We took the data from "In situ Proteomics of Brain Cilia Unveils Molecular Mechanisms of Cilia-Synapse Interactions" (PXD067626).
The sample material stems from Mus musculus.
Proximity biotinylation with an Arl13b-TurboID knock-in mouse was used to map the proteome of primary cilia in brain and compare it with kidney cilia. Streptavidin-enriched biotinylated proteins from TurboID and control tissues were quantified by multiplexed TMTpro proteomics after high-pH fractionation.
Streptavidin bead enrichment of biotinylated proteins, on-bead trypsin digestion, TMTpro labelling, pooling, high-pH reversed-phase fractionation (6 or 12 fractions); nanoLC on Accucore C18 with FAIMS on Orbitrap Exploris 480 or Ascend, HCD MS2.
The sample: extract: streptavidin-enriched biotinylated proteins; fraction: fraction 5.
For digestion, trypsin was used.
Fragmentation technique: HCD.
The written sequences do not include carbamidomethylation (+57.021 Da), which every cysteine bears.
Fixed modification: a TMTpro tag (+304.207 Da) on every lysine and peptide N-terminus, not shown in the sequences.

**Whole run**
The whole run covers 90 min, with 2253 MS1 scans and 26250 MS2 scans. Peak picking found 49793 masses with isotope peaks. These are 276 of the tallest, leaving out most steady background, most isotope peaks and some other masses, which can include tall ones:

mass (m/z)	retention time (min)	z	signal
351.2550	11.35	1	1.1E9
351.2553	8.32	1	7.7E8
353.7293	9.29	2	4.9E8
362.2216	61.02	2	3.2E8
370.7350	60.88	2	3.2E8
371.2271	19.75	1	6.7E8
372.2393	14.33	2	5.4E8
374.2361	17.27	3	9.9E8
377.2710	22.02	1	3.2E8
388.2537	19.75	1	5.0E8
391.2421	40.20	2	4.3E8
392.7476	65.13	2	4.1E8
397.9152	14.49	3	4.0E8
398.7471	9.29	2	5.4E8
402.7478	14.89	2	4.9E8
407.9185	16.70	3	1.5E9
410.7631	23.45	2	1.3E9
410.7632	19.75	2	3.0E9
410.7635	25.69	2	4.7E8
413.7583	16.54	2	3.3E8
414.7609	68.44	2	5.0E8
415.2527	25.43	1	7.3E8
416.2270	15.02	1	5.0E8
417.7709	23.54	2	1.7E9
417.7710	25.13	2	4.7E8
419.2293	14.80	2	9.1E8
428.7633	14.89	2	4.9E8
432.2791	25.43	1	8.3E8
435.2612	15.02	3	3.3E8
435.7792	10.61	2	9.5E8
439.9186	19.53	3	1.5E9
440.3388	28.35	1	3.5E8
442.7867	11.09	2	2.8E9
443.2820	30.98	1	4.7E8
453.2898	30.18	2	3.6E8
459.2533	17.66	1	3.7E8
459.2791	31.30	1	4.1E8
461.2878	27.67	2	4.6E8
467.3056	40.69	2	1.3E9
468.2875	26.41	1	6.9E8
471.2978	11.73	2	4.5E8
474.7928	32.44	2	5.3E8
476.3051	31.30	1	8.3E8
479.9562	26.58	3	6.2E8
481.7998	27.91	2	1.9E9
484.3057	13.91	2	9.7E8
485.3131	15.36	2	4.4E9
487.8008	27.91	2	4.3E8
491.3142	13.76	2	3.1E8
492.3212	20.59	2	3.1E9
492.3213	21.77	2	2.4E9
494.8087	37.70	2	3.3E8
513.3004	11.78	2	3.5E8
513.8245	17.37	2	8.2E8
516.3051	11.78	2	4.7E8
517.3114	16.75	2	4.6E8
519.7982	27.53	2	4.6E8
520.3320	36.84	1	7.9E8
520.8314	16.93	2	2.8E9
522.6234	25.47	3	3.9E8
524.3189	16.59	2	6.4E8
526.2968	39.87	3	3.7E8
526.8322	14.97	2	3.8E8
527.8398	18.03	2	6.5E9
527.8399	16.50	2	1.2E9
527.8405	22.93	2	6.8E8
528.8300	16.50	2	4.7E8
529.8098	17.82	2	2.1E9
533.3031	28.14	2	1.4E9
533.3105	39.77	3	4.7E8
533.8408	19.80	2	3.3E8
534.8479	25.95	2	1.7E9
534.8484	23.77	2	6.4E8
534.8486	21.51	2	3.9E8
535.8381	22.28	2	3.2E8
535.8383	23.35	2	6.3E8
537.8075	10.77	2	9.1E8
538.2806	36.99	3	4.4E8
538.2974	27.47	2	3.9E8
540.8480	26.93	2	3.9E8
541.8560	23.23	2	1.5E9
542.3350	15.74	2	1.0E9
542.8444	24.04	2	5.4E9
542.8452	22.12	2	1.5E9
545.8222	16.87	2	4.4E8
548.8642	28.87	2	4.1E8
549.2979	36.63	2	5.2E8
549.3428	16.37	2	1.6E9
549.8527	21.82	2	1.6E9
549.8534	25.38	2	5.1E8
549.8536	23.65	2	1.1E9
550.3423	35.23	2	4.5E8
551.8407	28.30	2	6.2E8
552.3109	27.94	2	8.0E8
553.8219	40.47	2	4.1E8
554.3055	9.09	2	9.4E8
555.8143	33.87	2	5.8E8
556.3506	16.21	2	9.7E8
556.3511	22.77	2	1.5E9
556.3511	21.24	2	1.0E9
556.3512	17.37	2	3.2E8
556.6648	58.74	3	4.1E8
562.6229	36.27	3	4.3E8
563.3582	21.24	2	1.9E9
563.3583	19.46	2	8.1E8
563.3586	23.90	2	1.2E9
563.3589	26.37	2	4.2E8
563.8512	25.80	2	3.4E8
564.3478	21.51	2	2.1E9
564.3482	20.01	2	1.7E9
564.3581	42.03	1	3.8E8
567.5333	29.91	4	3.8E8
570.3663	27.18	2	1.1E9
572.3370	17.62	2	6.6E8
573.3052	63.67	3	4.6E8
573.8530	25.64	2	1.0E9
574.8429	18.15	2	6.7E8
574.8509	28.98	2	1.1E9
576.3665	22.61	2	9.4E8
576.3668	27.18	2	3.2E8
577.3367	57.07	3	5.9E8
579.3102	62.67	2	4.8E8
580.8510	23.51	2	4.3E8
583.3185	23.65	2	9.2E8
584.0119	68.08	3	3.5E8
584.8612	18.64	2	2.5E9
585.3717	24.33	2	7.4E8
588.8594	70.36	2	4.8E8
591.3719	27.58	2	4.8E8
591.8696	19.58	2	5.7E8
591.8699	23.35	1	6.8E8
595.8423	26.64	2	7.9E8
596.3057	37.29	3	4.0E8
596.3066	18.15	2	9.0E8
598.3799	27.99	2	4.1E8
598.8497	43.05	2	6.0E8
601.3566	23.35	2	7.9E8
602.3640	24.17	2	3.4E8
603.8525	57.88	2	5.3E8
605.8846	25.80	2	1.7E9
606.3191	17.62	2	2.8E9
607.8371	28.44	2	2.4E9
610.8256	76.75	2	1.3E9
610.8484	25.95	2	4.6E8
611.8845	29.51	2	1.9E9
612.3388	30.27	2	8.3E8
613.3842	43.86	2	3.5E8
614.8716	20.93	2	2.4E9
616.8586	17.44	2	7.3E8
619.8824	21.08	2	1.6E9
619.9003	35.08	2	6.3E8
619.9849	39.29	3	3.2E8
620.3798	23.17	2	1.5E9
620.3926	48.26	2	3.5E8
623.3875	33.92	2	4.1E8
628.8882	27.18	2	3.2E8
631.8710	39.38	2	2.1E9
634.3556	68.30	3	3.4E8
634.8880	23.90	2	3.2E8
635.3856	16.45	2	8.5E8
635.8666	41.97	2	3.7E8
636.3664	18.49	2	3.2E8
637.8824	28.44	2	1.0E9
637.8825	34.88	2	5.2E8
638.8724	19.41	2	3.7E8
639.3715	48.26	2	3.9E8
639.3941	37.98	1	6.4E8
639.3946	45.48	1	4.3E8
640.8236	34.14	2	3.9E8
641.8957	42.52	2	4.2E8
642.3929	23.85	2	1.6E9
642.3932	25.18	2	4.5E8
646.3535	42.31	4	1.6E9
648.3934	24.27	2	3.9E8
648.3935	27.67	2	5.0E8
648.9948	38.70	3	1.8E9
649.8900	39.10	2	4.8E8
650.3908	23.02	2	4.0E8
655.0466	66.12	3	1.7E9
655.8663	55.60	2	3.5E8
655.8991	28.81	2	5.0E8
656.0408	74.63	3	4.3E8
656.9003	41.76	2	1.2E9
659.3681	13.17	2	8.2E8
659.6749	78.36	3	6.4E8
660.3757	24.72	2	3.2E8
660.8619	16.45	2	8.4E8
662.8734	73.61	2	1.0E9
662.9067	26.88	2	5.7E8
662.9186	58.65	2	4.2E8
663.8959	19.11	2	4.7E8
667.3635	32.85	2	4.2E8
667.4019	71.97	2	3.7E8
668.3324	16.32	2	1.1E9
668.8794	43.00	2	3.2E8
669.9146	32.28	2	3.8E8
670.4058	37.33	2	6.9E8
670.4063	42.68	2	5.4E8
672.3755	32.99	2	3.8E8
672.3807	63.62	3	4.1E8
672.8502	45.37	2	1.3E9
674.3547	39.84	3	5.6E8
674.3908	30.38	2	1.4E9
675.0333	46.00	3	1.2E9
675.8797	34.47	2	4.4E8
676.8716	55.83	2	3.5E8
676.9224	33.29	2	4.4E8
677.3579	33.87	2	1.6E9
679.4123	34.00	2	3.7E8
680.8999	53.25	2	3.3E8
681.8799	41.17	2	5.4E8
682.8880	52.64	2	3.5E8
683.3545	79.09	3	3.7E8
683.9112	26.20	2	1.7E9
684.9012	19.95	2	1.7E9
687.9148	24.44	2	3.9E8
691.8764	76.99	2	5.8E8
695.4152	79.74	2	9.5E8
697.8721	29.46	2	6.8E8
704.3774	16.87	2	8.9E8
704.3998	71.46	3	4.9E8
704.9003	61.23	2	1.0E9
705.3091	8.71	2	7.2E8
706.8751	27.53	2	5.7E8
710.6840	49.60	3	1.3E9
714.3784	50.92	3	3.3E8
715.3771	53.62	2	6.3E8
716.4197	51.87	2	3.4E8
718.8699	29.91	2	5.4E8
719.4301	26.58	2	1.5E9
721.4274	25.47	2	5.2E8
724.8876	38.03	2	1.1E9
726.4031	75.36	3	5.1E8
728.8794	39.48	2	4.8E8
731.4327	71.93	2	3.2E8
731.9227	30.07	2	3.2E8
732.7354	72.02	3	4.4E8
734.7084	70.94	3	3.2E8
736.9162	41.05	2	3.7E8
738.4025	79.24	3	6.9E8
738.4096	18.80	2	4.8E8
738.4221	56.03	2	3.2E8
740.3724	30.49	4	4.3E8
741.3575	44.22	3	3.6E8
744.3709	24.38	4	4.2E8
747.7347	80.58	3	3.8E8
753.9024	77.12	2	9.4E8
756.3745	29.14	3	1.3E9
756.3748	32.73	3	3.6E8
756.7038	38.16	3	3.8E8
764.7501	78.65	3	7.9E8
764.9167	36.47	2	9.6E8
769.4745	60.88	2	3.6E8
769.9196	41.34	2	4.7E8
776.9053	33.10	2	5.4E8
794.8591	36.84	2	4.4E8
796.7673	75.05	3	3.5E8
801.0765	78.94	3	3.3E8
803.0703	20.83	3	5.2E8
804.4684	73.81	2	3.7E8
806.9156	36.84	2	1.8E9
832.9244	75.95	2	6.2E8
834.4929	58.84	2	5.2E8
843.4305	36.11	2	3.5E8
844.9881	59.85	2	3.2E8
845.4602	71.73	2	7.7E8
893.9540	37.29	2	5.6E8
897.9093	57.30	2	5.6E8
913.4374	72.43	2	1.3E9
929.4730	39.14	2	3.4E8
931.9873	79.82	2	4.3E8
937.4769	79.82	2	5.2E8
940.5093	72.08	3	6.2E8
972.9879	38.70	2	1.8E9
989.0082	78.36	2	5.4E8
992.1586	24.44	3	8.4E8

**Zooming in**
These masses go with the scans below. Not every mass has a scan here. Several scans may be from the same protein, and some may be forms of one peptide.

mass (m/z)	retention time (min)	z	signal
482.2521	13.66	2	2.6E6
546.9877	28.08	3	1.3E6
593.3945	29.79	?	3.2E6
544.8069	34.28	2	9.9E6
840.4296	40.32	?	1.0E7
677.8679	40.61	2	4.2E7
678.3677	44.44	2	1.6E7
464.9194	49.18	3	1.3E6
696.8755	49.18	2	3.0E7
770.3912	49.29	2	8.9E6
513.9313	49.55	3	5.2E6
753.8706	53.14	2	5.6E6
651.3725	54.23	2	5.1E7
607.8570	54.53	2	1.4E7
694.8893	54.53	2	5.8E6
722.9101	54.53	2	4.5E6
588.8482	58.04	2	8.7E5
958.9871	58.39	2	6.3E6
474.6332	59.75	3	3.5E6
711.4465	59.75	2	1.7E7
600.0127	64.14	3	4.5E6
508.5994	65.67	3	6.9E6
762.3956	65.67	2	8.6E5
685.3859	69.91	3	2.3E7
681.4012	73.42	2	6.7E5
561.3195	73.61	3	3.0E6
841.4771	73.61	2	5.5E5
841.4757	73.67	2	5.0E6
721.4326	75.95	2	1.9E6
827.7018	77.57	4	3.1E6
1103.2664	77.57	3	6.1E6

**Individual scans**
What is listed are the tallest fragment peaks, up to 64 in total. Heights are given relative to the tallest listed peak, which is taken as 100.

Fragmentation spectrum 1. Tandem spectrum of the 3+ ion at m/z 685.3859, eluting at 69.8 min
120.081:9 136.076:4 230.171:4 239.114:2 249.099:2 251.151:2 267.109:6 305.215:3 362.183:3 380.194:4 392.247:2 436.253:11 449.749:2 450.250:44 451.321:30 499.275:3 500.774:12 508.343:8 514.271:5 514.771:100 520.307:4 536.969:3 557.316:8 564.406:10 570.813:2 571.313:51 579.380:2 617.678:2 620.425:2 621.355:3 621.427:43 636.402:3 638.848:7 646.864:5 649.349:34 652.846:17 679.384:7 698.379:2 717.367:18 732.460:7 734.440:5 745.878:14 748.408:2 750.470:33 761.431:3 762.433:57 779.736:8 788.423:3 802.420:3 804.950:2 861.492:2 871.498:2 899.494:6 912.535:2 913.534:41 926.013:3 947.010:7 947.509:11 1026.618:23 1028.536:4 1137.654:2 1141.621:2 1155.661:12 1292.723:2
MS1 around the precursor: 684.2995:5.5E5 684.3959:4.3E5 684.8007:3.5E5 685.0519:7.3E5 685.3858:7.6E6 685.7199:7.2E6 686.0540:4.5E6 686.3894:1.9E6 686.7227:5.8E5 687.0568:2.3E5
Peptide: SQELHELYEGLK
Confidence in the match: 0.99
Competing matches: nothing close
From: Pyridoxal kinase (Pdxk, Q8K183)
Assigned peaks:
136.076  Imm-Y
239.114  internal-HE-CO
249.099  internal-HE-H2O
251.151  internal-LH
267.109  internal-HE
305.215  tag ion
362.183  internal-ELH-H2O
380.194  internal-ELH
392.247  b1
450.250  b5²⁺
451.321  y1
514.771  b6²⁺
520.307  b2
564.406  y2
571.313  b7²⁺
621.355  a3
621.427  y3
646.864  y8²⁺
649.349  b3
652.846  b8²⁺
679.384  prec-H2O³⁺
717.367  b9²⁺
732.460  y4-H2O
734.440  a4
745.878  b10²⁺
750.470  y4
762.433  b4
802.420  b11²⁺
871.498  a5
899.494  b5
913.534  y5
1026.618  y6
1028.536  b6
1137.654  y7-H2O
1141.621  b7
1155.661  y7
1292.723  y8

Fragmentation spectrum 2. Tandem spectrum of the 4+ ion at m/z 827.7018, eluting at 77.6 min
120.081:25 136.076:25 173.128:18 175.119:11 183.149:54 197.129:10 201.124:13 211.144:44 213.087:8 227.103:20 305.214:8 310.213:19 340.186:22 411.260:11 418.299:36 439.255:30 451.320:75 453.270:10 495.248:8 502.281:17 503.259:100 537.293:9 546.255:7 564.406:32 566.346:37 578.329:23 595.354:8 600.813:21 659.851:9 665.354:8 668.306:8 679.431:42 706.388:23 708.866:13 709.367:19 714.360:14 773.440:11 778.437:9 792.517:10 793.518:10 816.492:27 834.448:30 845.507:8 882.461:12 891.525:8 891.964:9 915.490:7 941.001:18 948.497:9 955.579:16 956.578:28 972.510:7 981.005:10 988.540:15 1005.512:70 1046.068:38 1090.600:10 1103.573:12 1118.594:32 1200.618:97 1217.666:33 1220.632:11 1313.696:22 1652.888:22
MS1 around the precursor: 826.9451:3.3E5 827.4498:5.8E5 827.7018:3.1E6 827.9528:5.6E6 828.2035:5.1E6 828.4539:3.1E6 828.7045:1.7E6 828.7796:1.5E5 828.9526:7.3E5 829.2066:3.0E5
Peptide: ICQQNGIVPIVEPEILPDGDHDLK
Confidence in the match: 0.99
Competing matches: nothing close
From: Fructose-bisphosphate aldolase C (Aldoc, P05063) (or a close relative)
Assigned peaks:
183.149  internal-PI-CO
197.129  internal-VP
211.144  internal-PI
213.087  internal-PD
227.103  internal-EP
305.214  tag ion
310.213  internal-IVP
340.186  internal-PEI
418.299  b1
439.255  internal-PIVE
451.320  y1
453.270  internal-PEIL
564.406  y2
578.329  b2
600.813  y8²⁺
665.354  internal-PIVEPE
679.431  y3
706.388  b3
816.492  y4
834.448  b4
882.461  y13-H2O²⁺
941.001  y14²⁺
948.497  b5
988.540  y6
1005.512  b6
1046.068  y16²⁺
1090.600  a7
1103.573  y7
1118.594  b7
1200.618  y8
1217.666  b8
1313.696  y9
1652.888  y12

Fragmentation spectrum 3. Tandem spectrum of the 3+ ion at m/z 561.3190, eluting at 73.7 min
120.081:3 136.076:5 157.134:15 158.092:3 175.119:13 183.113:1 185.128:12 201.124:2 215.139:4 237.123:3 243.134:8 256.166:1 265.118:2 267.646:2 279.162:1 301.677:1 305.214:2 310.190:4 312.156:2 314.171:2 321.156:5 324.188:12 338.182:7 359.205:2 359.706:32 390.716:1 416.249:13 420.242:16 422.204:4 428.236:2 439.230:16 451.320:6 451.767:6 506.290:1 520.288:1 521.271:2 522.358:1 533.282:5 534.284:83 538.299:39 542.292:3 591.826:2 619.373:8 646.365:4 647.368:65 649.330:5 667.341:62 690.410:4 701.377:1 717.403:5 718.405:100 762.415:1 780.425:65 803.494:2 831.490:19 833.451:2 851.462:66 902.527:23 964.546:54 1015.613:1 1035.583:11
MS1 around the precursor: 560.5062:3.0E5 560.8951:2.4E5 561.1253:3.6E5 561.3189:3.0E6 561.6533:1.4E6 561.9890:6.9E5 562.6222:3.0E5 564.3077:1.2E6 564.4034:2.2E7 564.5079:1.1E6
Peptide: N[+0.9840]NIALALEVTYR
Confidence in the match: 0.95
Competing matches: nothing close
From: ATP synthase peripheral stalk subunit b, mitochondrial (Atp5pb, Q9CQQ7)
Assigned peaks:
136.076  Imm-Y
157.134  internal-IA-CO
158.092  y1-NH3
175.119  y1
183.113  internal-VT-H2O
185.128  internal-IA
201.124  internal-VT
215.139  internal-LE-CO
237.123  internal-TY-CO
243.134  internal-LE
256.166  internal-ALA
265.118  internal-TY
305.214  tag ion
314.171  internal-ALE
321.156  y2-NH3
338.182  y2
390.716  y6²⁺
420.242  b1
422.204  y3-NH3
439.230  y3
506.290  a2
520.288  y4-H2O
521.271  y4-NH3
534.284  b2
538.299  y4
619.373  a3
647.368  b3
649.330  y5-H2O
667.341  y5
690.410  a4
701.377  b4-NH3
718.405  b4
762.415  y6-H2O
780.425  y6
803.494  a5
831.490  b5
833.451  y7-H2O
851.462  y7
902.527  b6
964.546  y8
1015.613  b7
1035.583  y9

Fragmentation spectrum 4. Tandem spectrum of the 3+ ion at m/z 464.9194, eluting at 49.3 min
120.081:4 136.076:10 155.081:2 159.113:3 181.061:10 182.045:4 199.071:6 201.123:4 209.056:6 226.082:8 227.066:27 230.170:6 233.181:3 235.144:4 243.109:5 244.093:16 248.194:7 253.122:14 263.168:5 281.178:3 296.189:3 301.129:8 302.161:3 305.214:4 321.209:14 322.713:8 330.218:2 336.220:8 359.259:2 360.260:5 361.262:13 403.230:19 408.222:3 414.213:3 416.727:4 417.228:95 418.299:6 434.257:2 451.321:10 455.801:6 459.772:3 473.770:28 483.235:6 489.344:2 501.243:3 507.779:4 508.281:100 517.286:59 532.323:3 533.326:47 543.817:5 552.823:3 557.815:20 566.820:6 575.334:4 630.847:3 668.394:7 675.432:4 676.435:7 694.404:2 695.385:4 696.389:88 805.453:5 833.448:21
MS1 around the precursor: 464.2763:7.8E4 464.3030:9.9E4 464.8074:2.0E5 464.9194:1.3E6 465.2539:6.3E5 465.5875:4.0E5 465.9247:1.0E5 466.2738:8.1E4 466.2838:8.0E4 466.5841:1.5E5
Peptide: LDYHISVQN
Confidence in the match: 0.99
Competing matches: nothing close
From: ATP synthase peripheral stalk subunit b, mitochondrial (Atp5pb, Q9CQQ7)
Assigned peaks:
136.076  Imm-Y
201.123  internal-IS
243.109  y2-H2O
244.093  y2-NH3
301.129  internal-YH
305.214  tag ion
408.222  b4-H2O²⁺
414.213  internal-YHI
417.228  b4²⁺
418.299  b1
473.770  b5²⁺
501.243  internal-YHIS
508.281  b6-H2O²⁺
517.286  b6²⁺
533.326  b2
557.815  b7-H2O²⁺
566.820  b7²⁺
630.847  b8²⁺
668.394  a3
696.389  b3
805.453  a4
833.448  b4

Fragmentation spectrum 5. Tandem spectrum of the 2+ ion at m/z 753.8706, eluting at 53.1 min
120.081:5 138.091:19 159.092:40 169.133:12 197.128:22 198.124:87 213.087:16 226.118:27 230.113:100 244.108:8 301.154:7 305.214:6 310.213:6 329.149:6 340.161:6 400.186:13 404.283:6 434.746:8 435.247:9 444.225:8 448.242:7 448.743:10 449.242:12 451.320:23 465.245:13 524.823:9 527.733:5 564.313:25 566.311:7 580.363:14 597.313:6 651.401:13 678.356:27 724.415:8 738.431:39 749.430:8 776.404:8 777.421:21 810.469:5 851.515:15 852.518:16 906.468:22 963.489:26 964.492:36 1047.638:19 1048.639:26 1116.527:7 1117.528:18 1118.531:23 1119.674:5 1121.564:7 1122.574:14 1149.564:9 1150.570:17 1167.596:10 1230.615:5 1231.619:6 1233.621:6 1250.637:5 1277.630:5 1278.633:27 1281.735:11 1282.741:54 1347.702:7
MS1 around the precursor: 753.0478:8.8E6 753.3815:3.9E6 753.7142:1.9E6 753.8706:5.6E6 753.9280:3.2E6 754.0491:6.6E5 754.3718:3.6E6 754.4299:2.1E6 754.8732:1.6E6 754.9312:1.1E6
Peptide: CVNVEGWQPN
Confidence in the match: 0.99
Competing matches: nothing close
From: Putative adenosylhomocysteinase 3 (Ahcyl2, Q68FL4)
Assigned peaks:
159.092  Imm-W
213.087  y2-NH3
230.113  y2
305.214  tag ion
340.161  y3-H2O
465.245  b1
564.313  b2
678.356  b3
749.430  a4
777.421  b4
906.468  b5
963.489  b6
1149.564  b7
1277.630  b8

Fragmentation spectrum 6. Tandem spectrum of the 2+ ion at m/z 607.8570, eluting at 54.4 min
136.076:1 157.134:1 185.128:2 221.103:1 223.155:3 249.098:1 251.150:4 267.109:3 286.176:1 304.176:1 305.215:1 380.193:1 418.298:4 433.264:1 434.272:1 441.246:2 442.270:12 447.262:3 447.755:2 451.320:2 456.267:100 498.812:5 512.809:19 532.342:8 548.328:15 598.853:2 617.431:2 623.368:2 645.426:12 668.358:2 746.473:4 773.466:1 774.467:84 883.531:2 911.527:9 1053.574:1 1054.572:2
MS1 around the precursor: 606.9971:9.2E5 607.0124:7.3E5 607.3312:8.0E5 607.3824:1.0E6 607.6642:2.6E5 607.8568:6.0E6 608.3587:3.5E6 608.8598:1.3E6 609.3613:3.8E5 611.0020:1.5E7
Peptide: LNLEHIAT
Confidence in the match: 0.99
Competing matches: nothing close
From: Vacuolar protein sorting-associated protein 35 (Vps35, Q9EQH3)
Assigned peaks:
157.134  internal-IA-CO
185.128  internal-IA
223.155  internal-HI-CO
249.098  internal-EH-H2O
251.150  internal-HI
267.109  internal-EH
286.176  y3-H2O
305.215  tag ion
380.193  internal-LEH
418.298  b1
441.246  y4
447.262  b5-H2O²⁺
447.755  b5-NH3²⁺
456.267  b5²⁺
512.809  b6²⁺
532.342  b2
548.328  b7²⁺
598.853  prec-H2O²⁺
617.431  a3
645.426  b3
746.473  a4
774.467  b4
883.531  a5
911.527  b5

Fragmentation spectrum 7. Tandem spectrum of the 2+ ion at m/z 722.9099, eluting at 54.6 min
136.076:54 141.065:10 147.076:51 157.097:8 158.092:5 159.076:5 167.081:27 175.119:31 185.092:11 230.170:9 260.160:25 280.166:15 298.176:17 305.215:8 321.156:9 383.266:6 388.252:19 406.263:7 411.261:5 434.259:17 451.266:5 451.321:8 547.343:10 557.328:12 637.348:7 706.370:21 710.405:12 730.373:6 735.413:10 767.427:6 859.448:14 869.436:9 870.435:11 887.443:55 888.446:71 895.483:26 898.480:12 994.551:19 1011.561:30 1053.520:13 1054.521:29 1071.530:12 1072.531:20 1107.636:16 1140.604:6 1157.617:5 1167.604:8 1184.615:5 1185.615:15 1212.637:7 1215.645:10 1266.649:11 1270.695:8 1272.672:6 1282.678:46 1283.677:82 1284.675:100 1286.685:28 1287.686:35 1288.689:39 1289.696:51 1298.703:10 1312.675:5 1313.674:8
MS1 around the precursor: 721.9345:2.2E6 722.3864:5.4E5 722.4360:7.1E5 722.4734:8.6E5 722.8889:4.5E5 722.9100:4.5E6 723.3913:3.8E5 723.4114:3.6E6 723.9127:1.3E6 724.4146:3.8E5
Peptide: ELYGQVLYR
Confidence in the match: 0.99
Competing matches: nothing close
From: Signal recognition particle subunit SRP72 (Srp72, F8VQC1)
Assigned peaks:
136.076  Imm-Y
158.092  y1-NH3
175.119  y1
305.215  tag ion
321.156  y2-NH3
406.263  a1
434.259  b1
451.266  y3
547.343  b2
710.405  b3
735.413  y6
767.427  b4
895.483  b5
898.480  y7
994.551  b6
1011.561  y8
1107.636  b7
1270.695  b8

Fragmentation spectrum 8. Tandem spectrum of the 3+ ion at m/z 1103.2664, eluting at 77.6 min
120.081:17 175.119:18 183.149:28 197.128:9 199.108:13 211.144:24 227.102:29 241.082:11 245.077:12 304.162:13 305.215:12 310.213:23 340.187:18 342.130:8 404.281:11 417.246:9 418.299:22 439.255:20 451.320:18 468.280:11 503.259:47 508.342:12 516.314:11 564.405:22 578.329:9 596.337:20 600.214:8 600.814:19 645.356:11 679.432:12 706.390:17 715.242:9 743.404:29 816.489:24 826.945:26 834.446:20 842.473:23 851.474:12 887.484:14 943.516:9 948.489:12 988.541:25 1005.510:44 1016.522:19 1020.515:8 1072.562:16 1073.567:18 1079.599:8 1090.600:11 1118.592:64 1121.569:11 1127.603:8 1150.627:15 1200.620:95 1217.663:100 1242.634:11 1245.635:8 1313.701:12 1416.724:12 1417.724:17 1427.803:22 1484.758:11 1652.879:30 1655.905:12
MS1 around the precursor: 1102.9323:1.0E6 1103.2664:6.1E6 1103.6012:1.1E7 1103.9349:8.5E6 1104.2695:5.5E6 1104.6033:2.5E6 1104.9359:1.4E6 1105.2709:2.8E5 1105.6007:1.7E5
The same neutral mass as scan 2, in a different charge state and at about the same time. Shared peaks include scan 2's y2, y3, y4, y6, y8, y8²⁺, y9 and y12.
Peptide: ICQQNGIVPIVEPEILPDGDHDLK
Confidence in the match: 0.99
Competing matches: nothing close
From: Fructose-bisphosphate aldolase C (Aldoc, P05063) (or a close relative)
Assigned peaks:
183.149  internal-PI-CO
197.128  internal-VP
199.108  internal-EP-CO
211.144  internal-PI
227.102  internal-EP
305.215  tag ion
310.213  internal-IVP
340.187  internal-PEI
418.299  b1
439.255  internal-PIVE
451.320  y1
564.405  y2
578.329  b2
600.814  y8²⁺
679.432  y3
706.390  b3
816.489  y4
826.945  y12²⁺
834.446  b4
948.489  b5
988.541  y6
1005.510  b6
1090.600  a7
1118.592  b7
1200.620  y8
1217.663  b8
1313.701  y9
1427.803  b10
1652.879  y12
1655.905  b12

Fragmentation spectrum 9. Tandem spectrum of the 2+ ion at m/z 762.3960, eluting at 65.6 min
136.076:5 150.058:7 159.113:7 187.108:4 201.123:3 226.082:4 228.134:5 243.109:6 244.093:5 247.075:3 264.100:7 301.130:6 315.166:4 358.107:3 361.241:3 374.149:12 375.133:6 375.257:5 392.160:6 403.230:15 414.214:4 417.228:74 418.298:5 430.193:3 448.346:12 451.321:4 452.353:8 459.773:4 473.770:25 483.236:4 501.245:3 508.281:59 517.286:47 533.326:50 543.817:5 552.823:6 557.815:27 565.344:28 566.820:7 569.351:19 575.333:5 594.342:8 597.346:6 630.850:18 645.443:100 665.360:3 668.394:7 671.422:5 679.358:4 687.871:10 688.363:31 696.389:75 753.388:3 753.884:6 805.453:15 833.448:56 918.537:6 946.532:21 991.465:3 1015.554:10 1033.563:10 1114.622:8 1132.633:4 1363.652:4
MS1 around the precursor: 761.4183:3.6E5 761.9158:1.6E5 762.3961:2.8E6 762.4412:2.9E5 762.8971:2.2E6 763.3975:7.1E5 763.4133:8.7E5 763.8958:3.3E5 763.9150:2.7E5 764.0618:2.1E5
Relative to scan 4, the neutral mass is about 131.04 Da heavier. Shared peaks include that scan's b1, b2, b3, b4, b5²⁺, b6²⁺, b7²⁺ and b8²⁺.
Peptide: LDYHISVQNM
Confidence in the match: 0.99
Competing matches: nothing close
From: ATP synthase peripheral stalk subunit b, mitochondrial (Atp5pb, Q9CQQ7)
Assigned peaks:
136.076  Imm-Y
150.058  y1
159.113  internal-SV-CO
187.108  internal-SV
201.123  internal-IS
228.134  internal-VQ
243.109  internal-QN
247.075  y2-NH3
264.100  y2
301.130  internal-YH
315.166  internal-SVQ
374.149  y3-H2O
375.133  y3-NH3
392.160  y3
414.214  internal-YHI
418.298  b1
473.770  b5²⁺
501.245  internal-YHIS
508.281  b6-H2O²⁺
517.286  b6²⁺
533.326  b2
557.815  b7-H2O²⁺
566.820  b7²⁺
630.850  b8²⁺
668.394  a3
679.358  b9-NH3²⁺
687.871  b9²⁺
696.389  b3
753.388  prec-H2O²⁺
753.884  prec-NH3²⁺
805.453  a4
833.448  b4
918.537  a5
946.532  b5
991.465  y8
1015.554  b6-H2O
1033.563  b6
1114.622  b7-H2O
1132.633  b7

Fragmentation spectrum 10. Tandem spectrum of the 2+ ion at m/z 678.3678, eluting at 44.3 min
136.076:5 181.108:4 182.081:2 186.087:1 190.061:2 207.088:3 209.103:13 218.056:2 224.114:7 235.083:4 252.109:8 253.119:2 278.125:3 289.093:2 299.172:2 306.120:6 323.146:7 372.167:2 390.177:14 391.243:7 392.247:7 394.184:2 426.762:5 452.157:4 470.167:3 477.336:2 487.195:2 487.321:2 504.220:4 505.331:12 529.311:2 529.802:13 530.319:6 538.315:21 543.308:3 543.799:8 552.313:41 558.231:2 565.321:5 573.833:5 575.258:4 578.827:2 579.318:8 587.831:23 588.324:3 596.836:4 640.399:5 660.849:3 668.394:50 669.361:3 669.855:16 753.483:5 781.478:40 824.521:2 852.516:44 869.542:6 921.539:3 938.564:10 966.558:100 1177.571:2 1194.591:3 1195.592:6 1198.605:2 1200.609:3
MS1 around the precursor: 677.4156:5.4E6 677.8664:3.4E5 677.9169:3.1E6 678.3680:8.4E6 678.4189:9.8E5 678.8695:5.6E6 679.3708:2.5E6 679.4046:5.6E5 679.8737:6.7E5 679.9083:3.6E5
Peptide: SLYIANHAY
Confidence in the match: 0.99
Competing matches: nothing close
From: Fructose-bisphosphate aldolase C (Aldoc, P05063)
Assigned peaks:
136.076  Imm-Y
181.108  internal-HA-CO
182.081  y1
186.087  internal-AN
209.103  internal-HA
224.114  internal-NH-CO
252.109  internal-NH
253.119  y2
299.172  internal-IAN
323.146  internal-ANH
372.167  y3-H2O
390.177  y3
392.247  b1
394.184  internal-ANHA
477.336  a2
487.195  y4-NH3
487.321  b2-H2O
504.220  y4
505.331  b2
543.308  b7-H2O²⁺
543.799  b7-NH3²⁺
552.313  b7²⁺
558.231  y5-NH3
575.258  y5
578.827  b8-H2O²⁺
579.318  b8-NH3²⁺
587.831  b8²⁺
640.399  a3
668.394  b3
669.361  prec-H2O²⁺
669.855  prec-NH3²⁺
753.483  a4
781.478  b4
824.521  a5
852.516  b5
938.564  a6
966.558  b6

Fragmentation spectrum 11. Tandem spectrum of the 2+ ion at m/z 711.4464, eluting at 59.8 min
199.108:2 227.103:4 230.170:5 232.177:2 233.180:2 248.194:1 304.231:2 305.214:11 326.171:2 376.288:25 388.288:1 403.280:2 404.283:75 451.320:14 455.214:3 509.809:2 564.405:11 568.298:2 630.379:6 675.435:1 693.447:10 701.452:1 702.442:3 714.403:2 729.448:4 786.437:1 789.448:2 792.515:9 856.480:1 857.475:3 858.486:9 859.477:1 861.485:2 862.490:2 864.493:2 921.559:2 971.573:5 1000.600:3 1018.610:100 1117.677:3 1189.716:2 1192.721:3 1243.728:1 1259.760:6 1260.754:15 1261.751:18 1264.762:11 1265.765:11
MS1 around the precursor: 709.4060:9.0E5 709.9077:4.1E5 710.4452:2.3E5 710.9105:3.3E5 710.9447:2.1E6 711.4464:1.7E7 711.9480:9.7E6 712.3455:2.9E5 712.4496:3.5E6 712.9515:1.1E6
Peptide: VPEVELK
Confidence in the match: 0.99
Competing matches: nothing close
From: Putative adenosylhomocysteinase 3 (Ahcyl2, Q68FL4)
Assigned peaks:
199.108  internal-PE-CO
227.103  internal-PE
305.214  tag ion
326.171  internal-PEV
376.288  a1
404.283  b1
451.320  y1
455.214  internal-PEVE
509.809  y6²⁺
564.405  y2
568.298  internal-PEVEL
630.379  b3
675.435  y3-H2O
693.447  y3
701.452  a4
702.442  prec-H2O²⁺
729.448  b4
792.515  y4
858.486  b5
921.559  y5
971.573  b6
1000.600  y6-H2O
1018.610  y6

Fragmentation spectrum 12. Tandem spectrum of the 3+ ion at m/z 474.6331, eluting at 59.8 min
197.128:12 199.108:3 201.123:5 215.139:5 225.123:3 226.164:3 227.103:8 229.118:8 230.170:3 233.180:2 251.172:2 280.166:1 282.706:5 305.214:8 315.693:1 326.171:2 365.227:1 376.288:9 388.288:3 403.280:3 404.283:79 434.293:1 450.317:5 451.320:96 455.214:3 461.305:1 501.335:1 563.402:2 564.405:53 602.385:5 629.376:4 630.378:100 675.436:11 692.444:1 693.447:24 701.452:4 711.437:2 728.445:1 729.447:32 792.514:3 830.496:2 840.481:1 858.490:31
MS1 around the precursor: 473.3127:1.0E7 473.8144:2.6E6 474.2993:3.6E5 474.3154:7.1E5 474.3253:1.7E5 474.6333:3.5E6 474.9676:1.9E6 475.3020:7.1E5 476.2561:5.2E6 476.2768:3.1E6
Same neutral mass as scan 11, in a different charge state and at about the same time. Shared peaks include scan 11's b1, b3, b4, b5, y1, y2, y3 and y4.
Peptide: VPEVELK
Confidence in the match: 0.99
Competing matches: nothing close
From: Putative adenosylhomocysteinase 3 (Ahcyl2, Q68FL4)
Assigned peaks:
199.108  internal-PE-CO
201.123  internal-EV-CO
226.164  y1²⁺
227.103  internal-PE
229.118  internal-EV
282.706  y2²⁺
305.214  tag ion
326.171  internal-PEV
376.288  a1
404.283  b1
434.293  y1-NH3
451.320  y1
455.214  internal-PEVE
501.335  b2
564.405  y2
602.385  a3
630.378  b3
675.436  y3-H2O
693.447  y3
701.452  a4
711.437  b4-H2O
729.447  b4
792.514  y4
830.496  a5
840.481  b5-H2O
858.490  b5

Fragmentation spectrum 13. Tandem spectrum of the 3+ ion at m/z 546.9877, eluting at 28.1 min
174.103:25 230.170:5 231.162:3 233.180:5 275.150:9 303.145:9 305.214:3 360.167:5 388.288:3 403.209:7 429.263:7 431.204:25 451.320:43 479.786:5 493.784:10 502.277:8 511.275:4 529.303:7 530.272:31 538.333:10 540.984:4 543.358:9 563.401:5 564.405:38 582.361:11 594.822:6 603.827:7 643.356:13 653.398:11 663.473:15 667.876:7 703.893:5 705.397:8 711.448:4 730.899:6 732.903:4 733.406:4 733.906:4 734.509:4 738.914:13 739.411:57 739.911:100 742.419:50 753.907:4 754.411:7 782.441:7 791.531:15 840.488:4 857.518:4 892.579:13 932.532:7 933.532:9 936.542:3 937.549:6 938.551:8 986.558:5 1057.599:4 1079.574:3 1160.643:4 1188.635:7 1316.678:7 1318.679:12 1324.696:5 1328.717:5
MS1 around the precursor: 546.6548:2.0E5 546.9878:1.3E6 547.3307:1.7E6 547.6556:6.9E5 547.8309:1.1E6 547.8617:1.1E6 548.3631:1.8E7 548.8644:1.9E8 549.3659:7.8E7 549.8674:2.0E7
Peptide: RVPAEEAMK
Confidence in the match: 0.99
Competing matches: nothing close
From: Cyclin-dependent kinase 17 (Cdk17, Q8K0D0)
Assigned peaks:
231.162  b1²⁺
305.214  tag ion
429.263  b5²⁺
451.320  y1
493.784  b6²⁺
529.303  b7²⁺
540.984  prec-H2O³⁺
543.358  b2-NH3
582.361  y2
594.822  b8²⁺
653.398  y3
711.448  b4-NH3
782.441  y4
840.488  b5-NH3
857.518  b5
986.558  b6
1057.599  b7
1079.574  y7
1160.643  a8
1188.635  b8

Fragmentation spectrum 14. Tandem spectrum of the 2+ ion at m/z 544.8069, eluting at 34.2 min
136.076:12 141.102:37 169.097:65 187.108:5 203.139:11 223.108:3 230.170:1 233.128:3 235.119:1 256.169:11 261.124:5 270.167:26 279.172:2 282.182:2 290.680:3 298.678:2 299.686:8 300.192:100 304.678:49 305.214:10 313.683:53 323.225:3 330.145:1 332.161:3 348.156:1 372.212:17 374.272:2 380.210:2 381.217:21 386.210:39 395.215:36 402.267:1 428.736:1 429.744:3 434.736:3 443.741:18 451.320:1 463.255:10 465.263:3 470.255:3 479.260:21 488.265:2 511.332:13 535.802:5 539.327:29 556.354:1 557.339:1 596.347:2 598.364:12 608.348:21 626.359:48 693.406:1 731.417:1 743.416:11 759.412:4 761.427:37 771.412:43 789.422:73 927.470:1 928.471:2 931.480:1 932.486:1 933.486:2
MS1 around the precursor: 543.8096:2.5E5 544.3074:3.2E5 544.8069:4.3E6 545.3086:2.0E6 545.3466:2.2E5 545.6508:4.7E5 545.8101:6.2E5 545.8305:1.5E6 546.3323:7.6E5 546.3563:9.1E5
Peptide: PHSYPAL
Confidence in the match: 0.99
Competing matches: nothing close
From: Fructose-bisphosphate aldolase C (Aldoc, P05063)
Assigned peaks:
136.076  Imm-Y
141.102  internal-PA-CO
169.097  internal-PA
203.139  y2
233.128  internal-YP-CO
261.124  internal-YP
282.182  y3-H2O
300.192  y3
305.214  tag ion
330.145  internal-SYP-H2O
332.161  internal-YPA
348.156  internal-SYP
374.272  a1
386.210  b4-H2O²⁺
395.215  b4²⁺
402.267  b1
434.736  b5-H2O²⁺
443.741  b5²⁺
463.255  y4
470.255  b6-H2O²⁺
479.260  b6²⁺
511.332  a2
535.802  prec-H2O²⁺
539.327  b2
598.364  a3
608.348  b3-H2O
626.359  b3
761.427  a4
771.412  b4-H2O
789.422  b4

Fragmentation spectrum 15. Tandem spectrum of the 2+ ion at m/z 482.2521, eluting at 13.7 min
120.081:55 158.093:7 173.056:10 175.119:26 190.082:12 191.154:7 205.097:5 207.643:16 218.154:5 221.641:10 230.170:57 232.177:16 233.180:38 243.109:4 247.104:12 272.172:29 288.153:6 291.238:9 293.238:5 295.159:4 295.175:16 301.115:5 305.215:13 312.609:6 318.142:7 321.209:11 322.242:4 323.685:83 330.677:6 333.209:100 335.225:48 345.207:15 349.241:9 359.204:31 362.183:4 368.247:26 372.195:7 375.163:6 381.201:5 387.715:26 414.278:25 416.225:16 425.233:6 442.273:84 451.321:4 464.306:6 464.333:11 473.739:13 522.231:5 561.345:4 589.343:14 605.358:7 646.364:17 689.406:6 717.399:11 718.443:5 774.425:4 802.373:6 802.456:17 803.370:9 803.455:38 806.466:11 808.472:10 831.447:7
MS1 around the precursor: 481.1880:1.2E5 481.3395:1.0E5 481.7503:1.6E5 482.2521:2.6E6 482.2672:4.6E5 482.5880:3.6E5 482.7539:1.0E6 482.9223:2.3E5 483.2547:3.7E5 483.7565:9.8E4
Peptide: HFGAGGN
Confidence in the match: 0.98
Competing matches: nothing close
From: Vacuolar protein sorting-associated protein 35 (Vps35, Q9EQH3)
Assigned peaks:
120.081  Imm-F
173.056  y2-NH3
190.082  y2
243.109  internal-GAGG
247.104  y3
301.115  y4-NH3
305.215  tag ion
318.142  y4
359.204  b4²⁺
375.163  y5
387.715  b5²⁺
414.278  a1
416.225  b6²⁺
442.273  b1
473.739  prec-NH3²⁺
522.231  y6
561.345  a2
589.343  b2
646.364  b3
689.406  a4
717.399  b4
774.425  b5
831.447  b6

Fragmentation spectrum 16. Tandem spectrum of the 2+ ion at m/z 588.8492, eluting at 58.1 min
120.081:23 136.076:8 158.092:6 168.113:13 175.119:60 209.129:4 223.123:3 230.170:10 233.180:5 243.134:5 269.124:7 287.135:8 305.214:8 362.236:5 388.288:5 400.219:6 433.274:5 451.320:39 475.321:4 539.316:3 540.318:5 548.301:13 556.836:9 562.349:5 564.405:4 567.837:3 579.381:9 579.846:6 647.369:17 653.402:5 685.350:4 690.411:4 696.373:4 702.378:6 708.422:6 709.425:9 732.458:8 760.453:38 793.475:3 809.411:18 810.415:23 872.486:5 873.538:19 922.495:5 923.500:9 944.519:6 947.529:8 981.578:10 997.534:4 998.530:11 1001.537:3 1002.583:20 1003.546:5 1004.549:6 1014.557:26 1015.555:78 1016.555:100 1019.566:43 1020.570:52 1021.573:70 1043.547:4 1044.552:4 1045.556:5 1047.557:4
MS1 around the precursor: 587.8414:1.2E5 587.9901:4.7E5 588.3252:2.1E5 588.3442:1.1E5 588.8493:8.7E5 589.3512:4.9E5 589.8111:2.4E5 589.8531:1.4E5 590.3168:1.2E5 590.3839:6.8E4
Peptide: GLDGLLER
Confidence in the match: 0.99
Competing matches: nothing close
From: Fructose-bisphosphate aldolase C (Aldoc, P05063)
Assigned peaks:
158.092  y1-NH3
175.119  y1
287.135  y2-NH3
305.214  tag ion
362.236  b1
400.219  y3-NH3
475.321  b2
562.349  a3
579.846  prec-H2O²⁺
647.369  b4
685.350  y6-NH3
702.378  y6
732.458  a5
760.453  b5
873.538  b6
1002.583  b7

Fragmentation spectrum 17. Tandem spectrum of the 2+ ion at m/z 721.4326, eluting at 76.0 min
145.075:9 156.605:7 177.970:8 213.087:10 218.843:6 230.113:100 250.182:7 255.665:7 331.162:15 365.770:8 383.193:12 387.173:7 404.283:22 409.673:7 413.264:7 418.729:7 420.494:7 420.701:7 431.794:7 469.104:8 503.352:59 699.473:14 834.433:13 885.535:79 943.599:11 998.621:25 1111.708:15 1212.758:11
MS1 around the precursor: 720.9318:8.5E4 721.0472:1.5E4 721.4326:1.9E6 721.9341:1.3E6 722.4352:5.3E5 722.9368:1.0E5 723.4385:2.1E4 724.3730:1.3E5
Peptide: VVPVADIITPN
Confidence in the match: 0.99
Competing matches: nothing close
From: Pyridoxal kinase (Pdxk, Q8K183)
Assigned peaks:
213.087  y2-NH3
230.113  y2
331.162  y3
383.193  internal-PVAD
404.283  b1
503.352  b2
699.473  b4
885.535  b6
998.621  b7
1111.708  b8
1212.758  b9

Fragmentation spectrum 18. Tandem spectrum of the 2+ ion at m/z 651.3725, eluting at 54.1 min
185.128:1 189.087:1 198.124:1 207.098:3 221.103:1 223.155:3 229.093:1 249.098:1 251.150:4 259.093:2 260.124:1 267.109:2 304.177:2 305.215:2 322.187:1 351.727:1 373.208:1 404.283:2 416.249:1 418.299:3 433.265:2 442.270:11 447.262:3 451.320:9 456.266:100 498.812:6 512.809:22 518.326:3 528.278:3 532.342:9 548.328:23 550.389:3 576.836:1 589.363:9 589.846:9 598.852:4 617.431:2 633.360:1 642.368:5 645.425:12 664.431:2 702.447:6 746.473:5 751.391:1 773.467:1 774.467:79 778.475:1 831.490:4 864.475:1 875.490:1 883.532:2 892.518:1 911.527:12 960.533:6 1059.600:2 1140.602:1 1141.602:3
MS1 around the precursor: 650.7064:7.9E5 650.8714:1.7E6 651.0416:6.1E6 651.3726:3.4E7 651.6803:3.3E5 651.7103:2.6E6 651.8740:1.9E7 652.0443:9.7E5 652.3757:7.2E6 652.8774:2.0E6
Compared with scan 6, this peptide measures about 87.03 Da heavier. Recurring here: scan 6's b1, b2, b3, b4, b5, b5²⁺, b6²⁺ and b7²⁺. Shifted by that mass: that scan's y4 to 528.278 (y5 here).
Peptide: LNLEHIATS
Confidence in the match: 0.99
Competing matches: nothing close
From: Vacuolar protein sorting-associated protein 35 (Vps35, Q9EQH3)
Assigned peaks:
185.128  internal-IA
189.087  y2-H2O
207.098  y2
223.155  internal-HI-CO
249.098  internal-EH-H2O
251.150  internal-HI
260.124  y3-H2O
267.109  internal-EH
305.215  tag ion
322.187  internal-HIA
373.208  y4-H2O
418.299  b1
447.262  b5-H2O²⁺
456.266  b5²⁺
512.809  b6²⁺
528.278  y5
532.342  b2
548.328  b7²⁺
589.846  b8-H2O²⁺
598.852  b8²⁺
617.431  a3
642.368  prec-H2O²⁺
645.425  b3
746.473  a4
774.467  b4
883.532  a5
911.527  b5

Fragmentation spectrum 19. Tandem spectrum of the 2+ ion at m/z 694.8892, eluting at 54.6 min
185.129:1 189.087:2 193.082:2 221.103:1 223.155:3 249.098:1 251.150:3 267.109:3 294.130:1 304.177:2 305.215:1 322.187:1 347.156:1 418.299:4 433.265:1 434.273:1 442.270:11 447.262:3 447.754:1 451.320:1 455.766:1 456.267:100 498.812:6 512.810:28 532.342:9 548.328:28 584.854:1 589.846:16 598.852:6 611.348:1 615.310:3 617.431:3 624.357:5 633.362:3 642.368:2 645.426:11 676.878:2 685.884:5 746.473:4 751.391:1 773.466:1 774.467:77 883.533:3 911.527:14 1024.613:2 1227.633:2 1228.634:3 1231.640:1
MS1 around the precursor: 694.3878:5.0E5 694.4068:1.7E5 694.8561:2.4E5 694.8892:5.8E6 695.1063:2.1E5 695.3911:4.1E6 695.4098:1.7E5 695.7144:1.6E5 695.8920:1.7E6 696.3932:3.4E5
Relative to scan 18, this peptide measures about 87.03 Da heavier. Shared peaks include that scan's b2, b3, b4, b5, b5²⁺, b6²⁺, b7²⁺ and b8²⁺. Moved by the same mass: scan 18's y2 to 294.130 (y3 here), y5 to 615.310 (y6 here).
Peptide: LNLEHIATSS
Confidence in the match: 0.99
Competing matches: nothing close
From: Vacuolar protein sorting-associated protein 35 (Vps35, Q9EQH3)
Assigned peaks:
185.129  internal-IA
189.087  internal-TS
193.082  y2
223.155  internal-HI-CO
249.098  internal-EH-H2O
251.150  internal-HI
267.109  internal-EH
294.130  y3
305.215  tag ion
322.187  internal-HIA
347.156  y4-H2O
418.299  b1
447.262  b5-H2O²⁺
447.754  b5-NH3²⁺
456.267  b5²⁺
512.810  b6²⁺
532.342  b2
548.328  b7²⁺
589.846  b8-H2O²⁺
598.852  b8²⁺
615.310  y6
617.431  a3
633.362  b9-H2O²⁺
642.368  b9²⁺
645.426  b3
685.884  prec-H2O²⁺
746.473  a4
774.467  b4
883.533  a5
911.527  b5
1024.613  b6

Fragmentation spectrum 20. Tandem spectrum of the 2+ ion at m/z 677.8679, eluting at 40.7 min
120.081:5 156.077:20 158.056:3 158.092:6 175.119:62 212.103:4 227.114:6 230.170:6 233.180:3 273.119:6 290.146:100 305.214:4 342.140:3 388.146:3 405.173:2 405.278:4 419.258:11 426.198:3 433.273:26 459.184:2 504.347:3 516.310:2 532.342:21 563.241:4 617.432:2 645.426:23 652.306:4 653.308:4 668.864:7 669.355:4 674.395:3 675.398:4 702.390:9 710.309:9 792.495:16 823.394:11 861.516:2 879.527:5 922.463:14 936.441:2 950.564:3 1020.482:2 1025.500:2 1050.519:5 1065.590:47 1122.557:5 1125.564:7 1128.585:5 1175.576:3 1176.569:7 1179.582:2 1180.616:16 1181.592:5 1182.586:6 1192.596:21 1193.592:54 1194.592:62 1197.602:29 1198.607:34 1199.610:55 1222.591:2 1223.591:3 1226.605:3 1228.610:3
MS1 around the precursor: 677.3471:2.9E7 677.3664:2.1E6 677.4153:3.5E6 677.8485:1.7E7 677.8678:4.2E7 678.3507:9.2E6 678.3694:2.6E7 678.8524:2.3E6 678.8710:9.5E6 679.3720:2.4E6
Peptide: QVLFSADDR
Confidence in the match: 0.99
Competing matches: nothing close
From: Fructose-bisphosphate aldolase C (Aldoc, P05063)
Assigned peaks:
120.081  Imm-F
158.092  y1-NH3
175.119  y1
273.119  y2-NH3
290.146  y2
305.214  tag ion
388.146  y3-NH3
405.173  y3
405.278  a1
433.273  b1
459.184  y4-NH3
504.347  a2
532.342  b2
563.241  y5
617.432  a3
645.426  b3
668.864  prec-H2O²⁺
669.355  prec-NH3²⁺
710.309  y6
792.495  b4
823.394  y7
861.516  b5-H2O
879.527  b5
922.463  y8
950.564  b6
1065.590  b7
1180.616  b8

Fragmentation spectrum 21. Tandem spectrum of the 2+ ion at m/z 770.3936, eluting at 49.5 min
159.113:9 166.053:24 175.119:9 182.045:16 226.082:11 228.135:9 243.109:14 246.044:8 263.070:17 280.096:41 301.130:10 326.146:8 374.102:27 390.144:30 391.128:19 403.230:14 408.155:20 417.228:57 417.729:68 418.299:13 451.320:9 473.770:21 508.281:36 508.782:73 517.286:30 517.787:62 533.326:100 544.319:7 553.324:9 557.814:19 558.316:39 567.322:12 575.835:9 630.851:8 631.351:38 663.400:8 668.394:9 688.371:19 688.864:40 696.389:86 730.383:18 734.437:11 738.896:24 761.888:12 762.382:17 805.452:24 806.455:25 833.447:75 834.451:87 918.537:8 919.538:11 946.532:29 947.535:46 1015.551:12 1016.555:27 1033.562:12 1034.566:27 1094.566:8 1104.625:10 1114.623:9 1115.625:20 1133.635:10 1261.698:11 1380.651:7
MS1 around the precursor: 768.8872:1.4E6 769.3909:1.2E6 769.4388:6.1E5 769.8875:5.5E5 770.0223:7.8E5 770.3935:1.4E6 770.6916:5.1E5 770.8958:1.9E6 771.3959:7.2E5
Against scan 9, the neutral mass is about 16.00 Da heavier. The peaks in common include scan 9's b2, b3, b4, b5, b5²⁺, b6, b6²⁺ and b8²⁺. Shifted by that mass: that scan's y1 to 166.053, y2 to 280.096, y3 to 408.155.
Peptide: LDYHISVQNM[+15.9949]
Confidence in the match: 0.99
Competing matches: nothing close
From: ATP synthase peripheral stalk subunit b, mitochondrial (Atp5pb, Q9CQQ7)
Assigned peaks:
166.053  y1
263.070  y2-NH3
280.096  y2
390.144  y3-H2O
391.128  y3-NH3
408.155  y3
418.299  b1
473.770  b5²⁺
508.281  b6-H2O²⁺
517.286  b6²⁺
533.326  b2
557.814  b7-H2O²⁺
630.851  b8²⁺
668.394  a3
696.389  b3
805.452  a4
833.447  b4
918.537  a5
946.532  b5
1015.551  b6-H2O
1033.562  b6
1114.623  b7-H2O

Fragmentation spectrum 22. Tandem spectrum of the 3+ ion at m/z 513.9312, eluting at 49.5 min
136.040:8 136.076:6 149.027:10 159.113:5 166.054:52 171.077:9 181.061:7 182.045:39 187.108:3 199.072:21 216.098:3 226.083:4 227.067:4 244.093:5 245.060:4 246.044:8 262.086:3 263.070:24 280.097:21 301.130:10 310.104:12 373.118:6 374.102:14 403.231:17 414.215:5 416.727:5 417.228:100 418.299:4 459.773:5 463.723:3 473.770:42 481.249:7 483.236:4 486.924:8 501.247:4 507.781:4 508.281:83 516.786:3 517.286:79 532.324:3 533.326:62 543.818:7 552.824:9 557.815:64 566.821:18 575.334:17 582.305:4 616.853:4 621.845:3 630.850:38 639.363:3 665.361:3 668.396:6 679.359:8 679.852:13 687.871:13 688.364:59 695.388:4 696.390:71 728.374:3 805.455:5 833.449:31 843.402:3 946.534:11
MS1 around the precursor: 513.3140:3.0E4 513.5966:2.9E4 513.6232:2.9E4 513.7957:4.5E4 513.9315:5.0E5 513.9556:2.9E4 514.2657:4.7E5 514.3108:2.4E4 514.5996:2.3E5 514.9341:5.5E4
Same neutral mass as scan 21, in a different charge state and at about the same time. The peaks in common include scan 21's b3, b4, b5, b5²⁺, b6²⁺, b8²⁺, y1 and y2.
Peptide: LDYHISVQNM[+15.9949]
Confidence in the match: 0.99
Competing matches: nothing close
From: ATP synthase peripheral stalk subunit b, mitochondrial (Atp5pb, Q9CQQ7)
Assigned peaks:
136.076  Imm-Y
159.113  internal-SV-CO
166.054  y1
187.108  internal-SV
216.098  y2-CH4SO
262.086  y2-H2O
263.070  y2-NH3
280.097  y2
301.130  internal-YH
414.215  internal-YHI
417.228  b4²⁺
418.299  b1
473.770  b5²⁺
501.247  internal-YHIS
508.281  b6-H2O²⁺
517.286  b6²⁺
533.326  b2
557.815  b7-H2O²⁺
566.821  b7²⁺
621.845  b8-H2O²⁺
630.850  b8²⁺
668.396  a3
679.359  b9-NH3²⁺
687.871  b9²⁺
696.390  b3
805.455  a4
833.449  b4
946.534  b5

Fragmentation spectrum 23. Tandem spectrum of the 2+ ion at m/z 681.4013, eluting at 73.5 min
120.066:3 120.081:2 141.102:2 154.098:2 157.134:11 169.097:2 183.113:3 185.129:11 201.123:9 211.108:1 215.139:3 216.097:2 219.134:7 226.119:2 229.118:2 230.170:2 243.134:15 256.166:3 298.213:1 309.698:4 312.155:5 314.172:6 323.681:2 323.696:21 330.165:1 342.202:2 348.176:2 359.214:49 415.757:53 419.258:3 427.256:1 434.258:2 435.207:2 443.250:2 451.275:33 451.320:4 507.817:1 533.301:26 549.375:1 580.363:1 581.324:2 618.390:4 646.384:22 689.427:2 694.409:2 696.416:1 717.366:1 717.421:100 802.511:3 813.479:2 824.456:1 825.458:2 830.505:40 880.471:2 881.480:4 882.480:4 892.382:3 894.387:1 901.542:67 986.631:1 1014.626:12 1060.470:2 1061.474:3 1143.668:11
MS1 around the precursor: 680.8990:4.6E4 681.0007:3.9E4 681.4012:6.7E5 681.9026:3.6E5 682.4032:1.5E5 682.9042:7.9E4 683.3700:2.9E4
Peptide: NNIALALEVT
Confidence in the match: 0.99
Competing matches: nothing close
From: ATP synthase peripheral stalk subunit b, mitochondrial (Atp5pb, Q9CQQ7)
Assigned peaks:
120.066  y1
157.134  internal-IA-CO
185.129  internal-IA
201.123  y2-H2O
211.108  internal-EV-H2O
215.139  internal-LE-CO
219.134  y2
229.118  internal-EV
243.134  internal-LE
256.166  internal-ALA
298.213  internal-IAL
314.172  internal-ALE
330.165  y3-H2O
342.202  internal-LEV
348.176  y3
419.258  b1
427.256  internal-LALE
443.250  y4-H2O
533.301  b2
618.390  a3
646.384  b3
689.427  a4
717.421  b4
802.511  a5
813.479  b5-NH3
830.505  b5
901.542  b6
986.631  a7
1014.626  b7
1143.668  b8

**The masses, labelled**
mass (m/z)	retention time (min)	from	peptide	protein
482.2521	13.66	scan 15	HFGAGGN	Vps35
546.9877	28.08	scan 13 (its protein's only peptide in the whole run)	RVPAEEAMK	Cdk17 (rests on one peptide)
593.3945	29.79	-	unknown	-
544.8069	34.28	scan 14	PHSYPAL	Aldoc
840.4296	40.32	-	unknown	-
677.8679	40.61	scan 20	QVLFSADDR	Aldoc
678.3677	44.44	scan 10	SLYIANHAY	Aldoc
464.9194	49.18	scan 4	LDYHISVQN	Atp5pb
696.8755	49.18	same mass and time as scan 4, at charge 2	LDYHISVQN	Atp5pb
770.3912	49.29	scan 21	LDYHISVQNM[+15.9949]	Atp5pb
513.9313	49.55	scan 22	LDYHISVQNM[+15.9949]	Atp5pb
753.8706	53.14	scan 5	CVNVEGWQPN	Ahcyl2
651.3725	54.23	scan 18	LNLEHIATS	Vps35
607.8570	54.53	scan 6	LNLEHIAT	Vps35
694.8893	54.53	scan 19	LNLEHIATSS	Vps35
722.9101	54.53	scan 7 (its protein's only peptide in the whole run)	ELYGQVLYR	Srp72 (rests on one peptide)
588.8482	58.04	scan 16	GLDGLLER	Aldoc
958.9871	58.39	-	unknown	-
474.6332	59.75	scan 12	VPEVELK	Ahcyl2
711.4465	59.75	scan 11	VPEVELK	Ahcyl2
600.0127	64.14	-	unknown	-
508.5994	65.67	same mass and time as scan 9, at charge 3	LDYHISVQNM	Atp5pb
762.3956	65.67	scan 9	LDYHISVQNM	Atp5pb
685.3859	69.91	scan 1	SQELHELYEGLK	Pdxk
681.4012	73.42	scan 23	NNIALALEVT	Atp5pb
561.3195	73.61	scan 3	N[+0.9840]NIALALEVTYR	Atp5pb
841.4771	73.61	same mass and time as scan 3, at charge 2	N[+0.9840]NIALALEVTYR	Atp5pb
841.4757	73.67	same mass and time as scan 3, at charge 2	N[+0.9840]NIALALEVTYR	Atp5pb
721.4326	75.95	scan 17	VVPVADIITPN	Pdxk
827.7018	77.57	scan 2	ICQQNGIVPIVEPEILPDGDHDLK	Aldoc (or a close relative)
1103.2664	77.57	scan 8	ICQQNGIVPIVEPEILPDGDHDLK	Aldoc (or a close relative)

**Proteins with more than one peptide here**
- Scans 1 and 17: 2 peptides of Pyridoxal kinase (Pdxk, Q8K183). These scans cover residues 59-70 and 140-150 of its 312 residues.
- Scans 2, 8, 10, 14, 16 and 20: 5 peptides of Fructose-bisphosphate aldolase C (Aldoc, P05063). These scans cover residues 2-8, 61-69, 127-134, 177-200 and 355-363 of its 363 residues. 1 of the peptides could also come from a close relative.
- Scans 3, 4, 9, 21, 22 and 23: 4 peptides of ATP synthase peripheral stalk subunit b, mitochondrial (Atp5pb, Q9CQQ7). These scans cover residues 172-183 and 197-206 of its 256 residues.
- Scans 5, 11 and 12: 2 peptides of Putative adenosylhomocysteinase 3 (Ahcyl2, Q68FL4). These scans cover residues 14-20 and 298-307 of its 613 residues.
- Scans 6, 15, 18 and 19: 4 peptides of Vacuolar protein sorting-associated protein 35 (Vps35, Q9EQH3). These scans cover residues 383-392 and 516-522 of its 796 residues.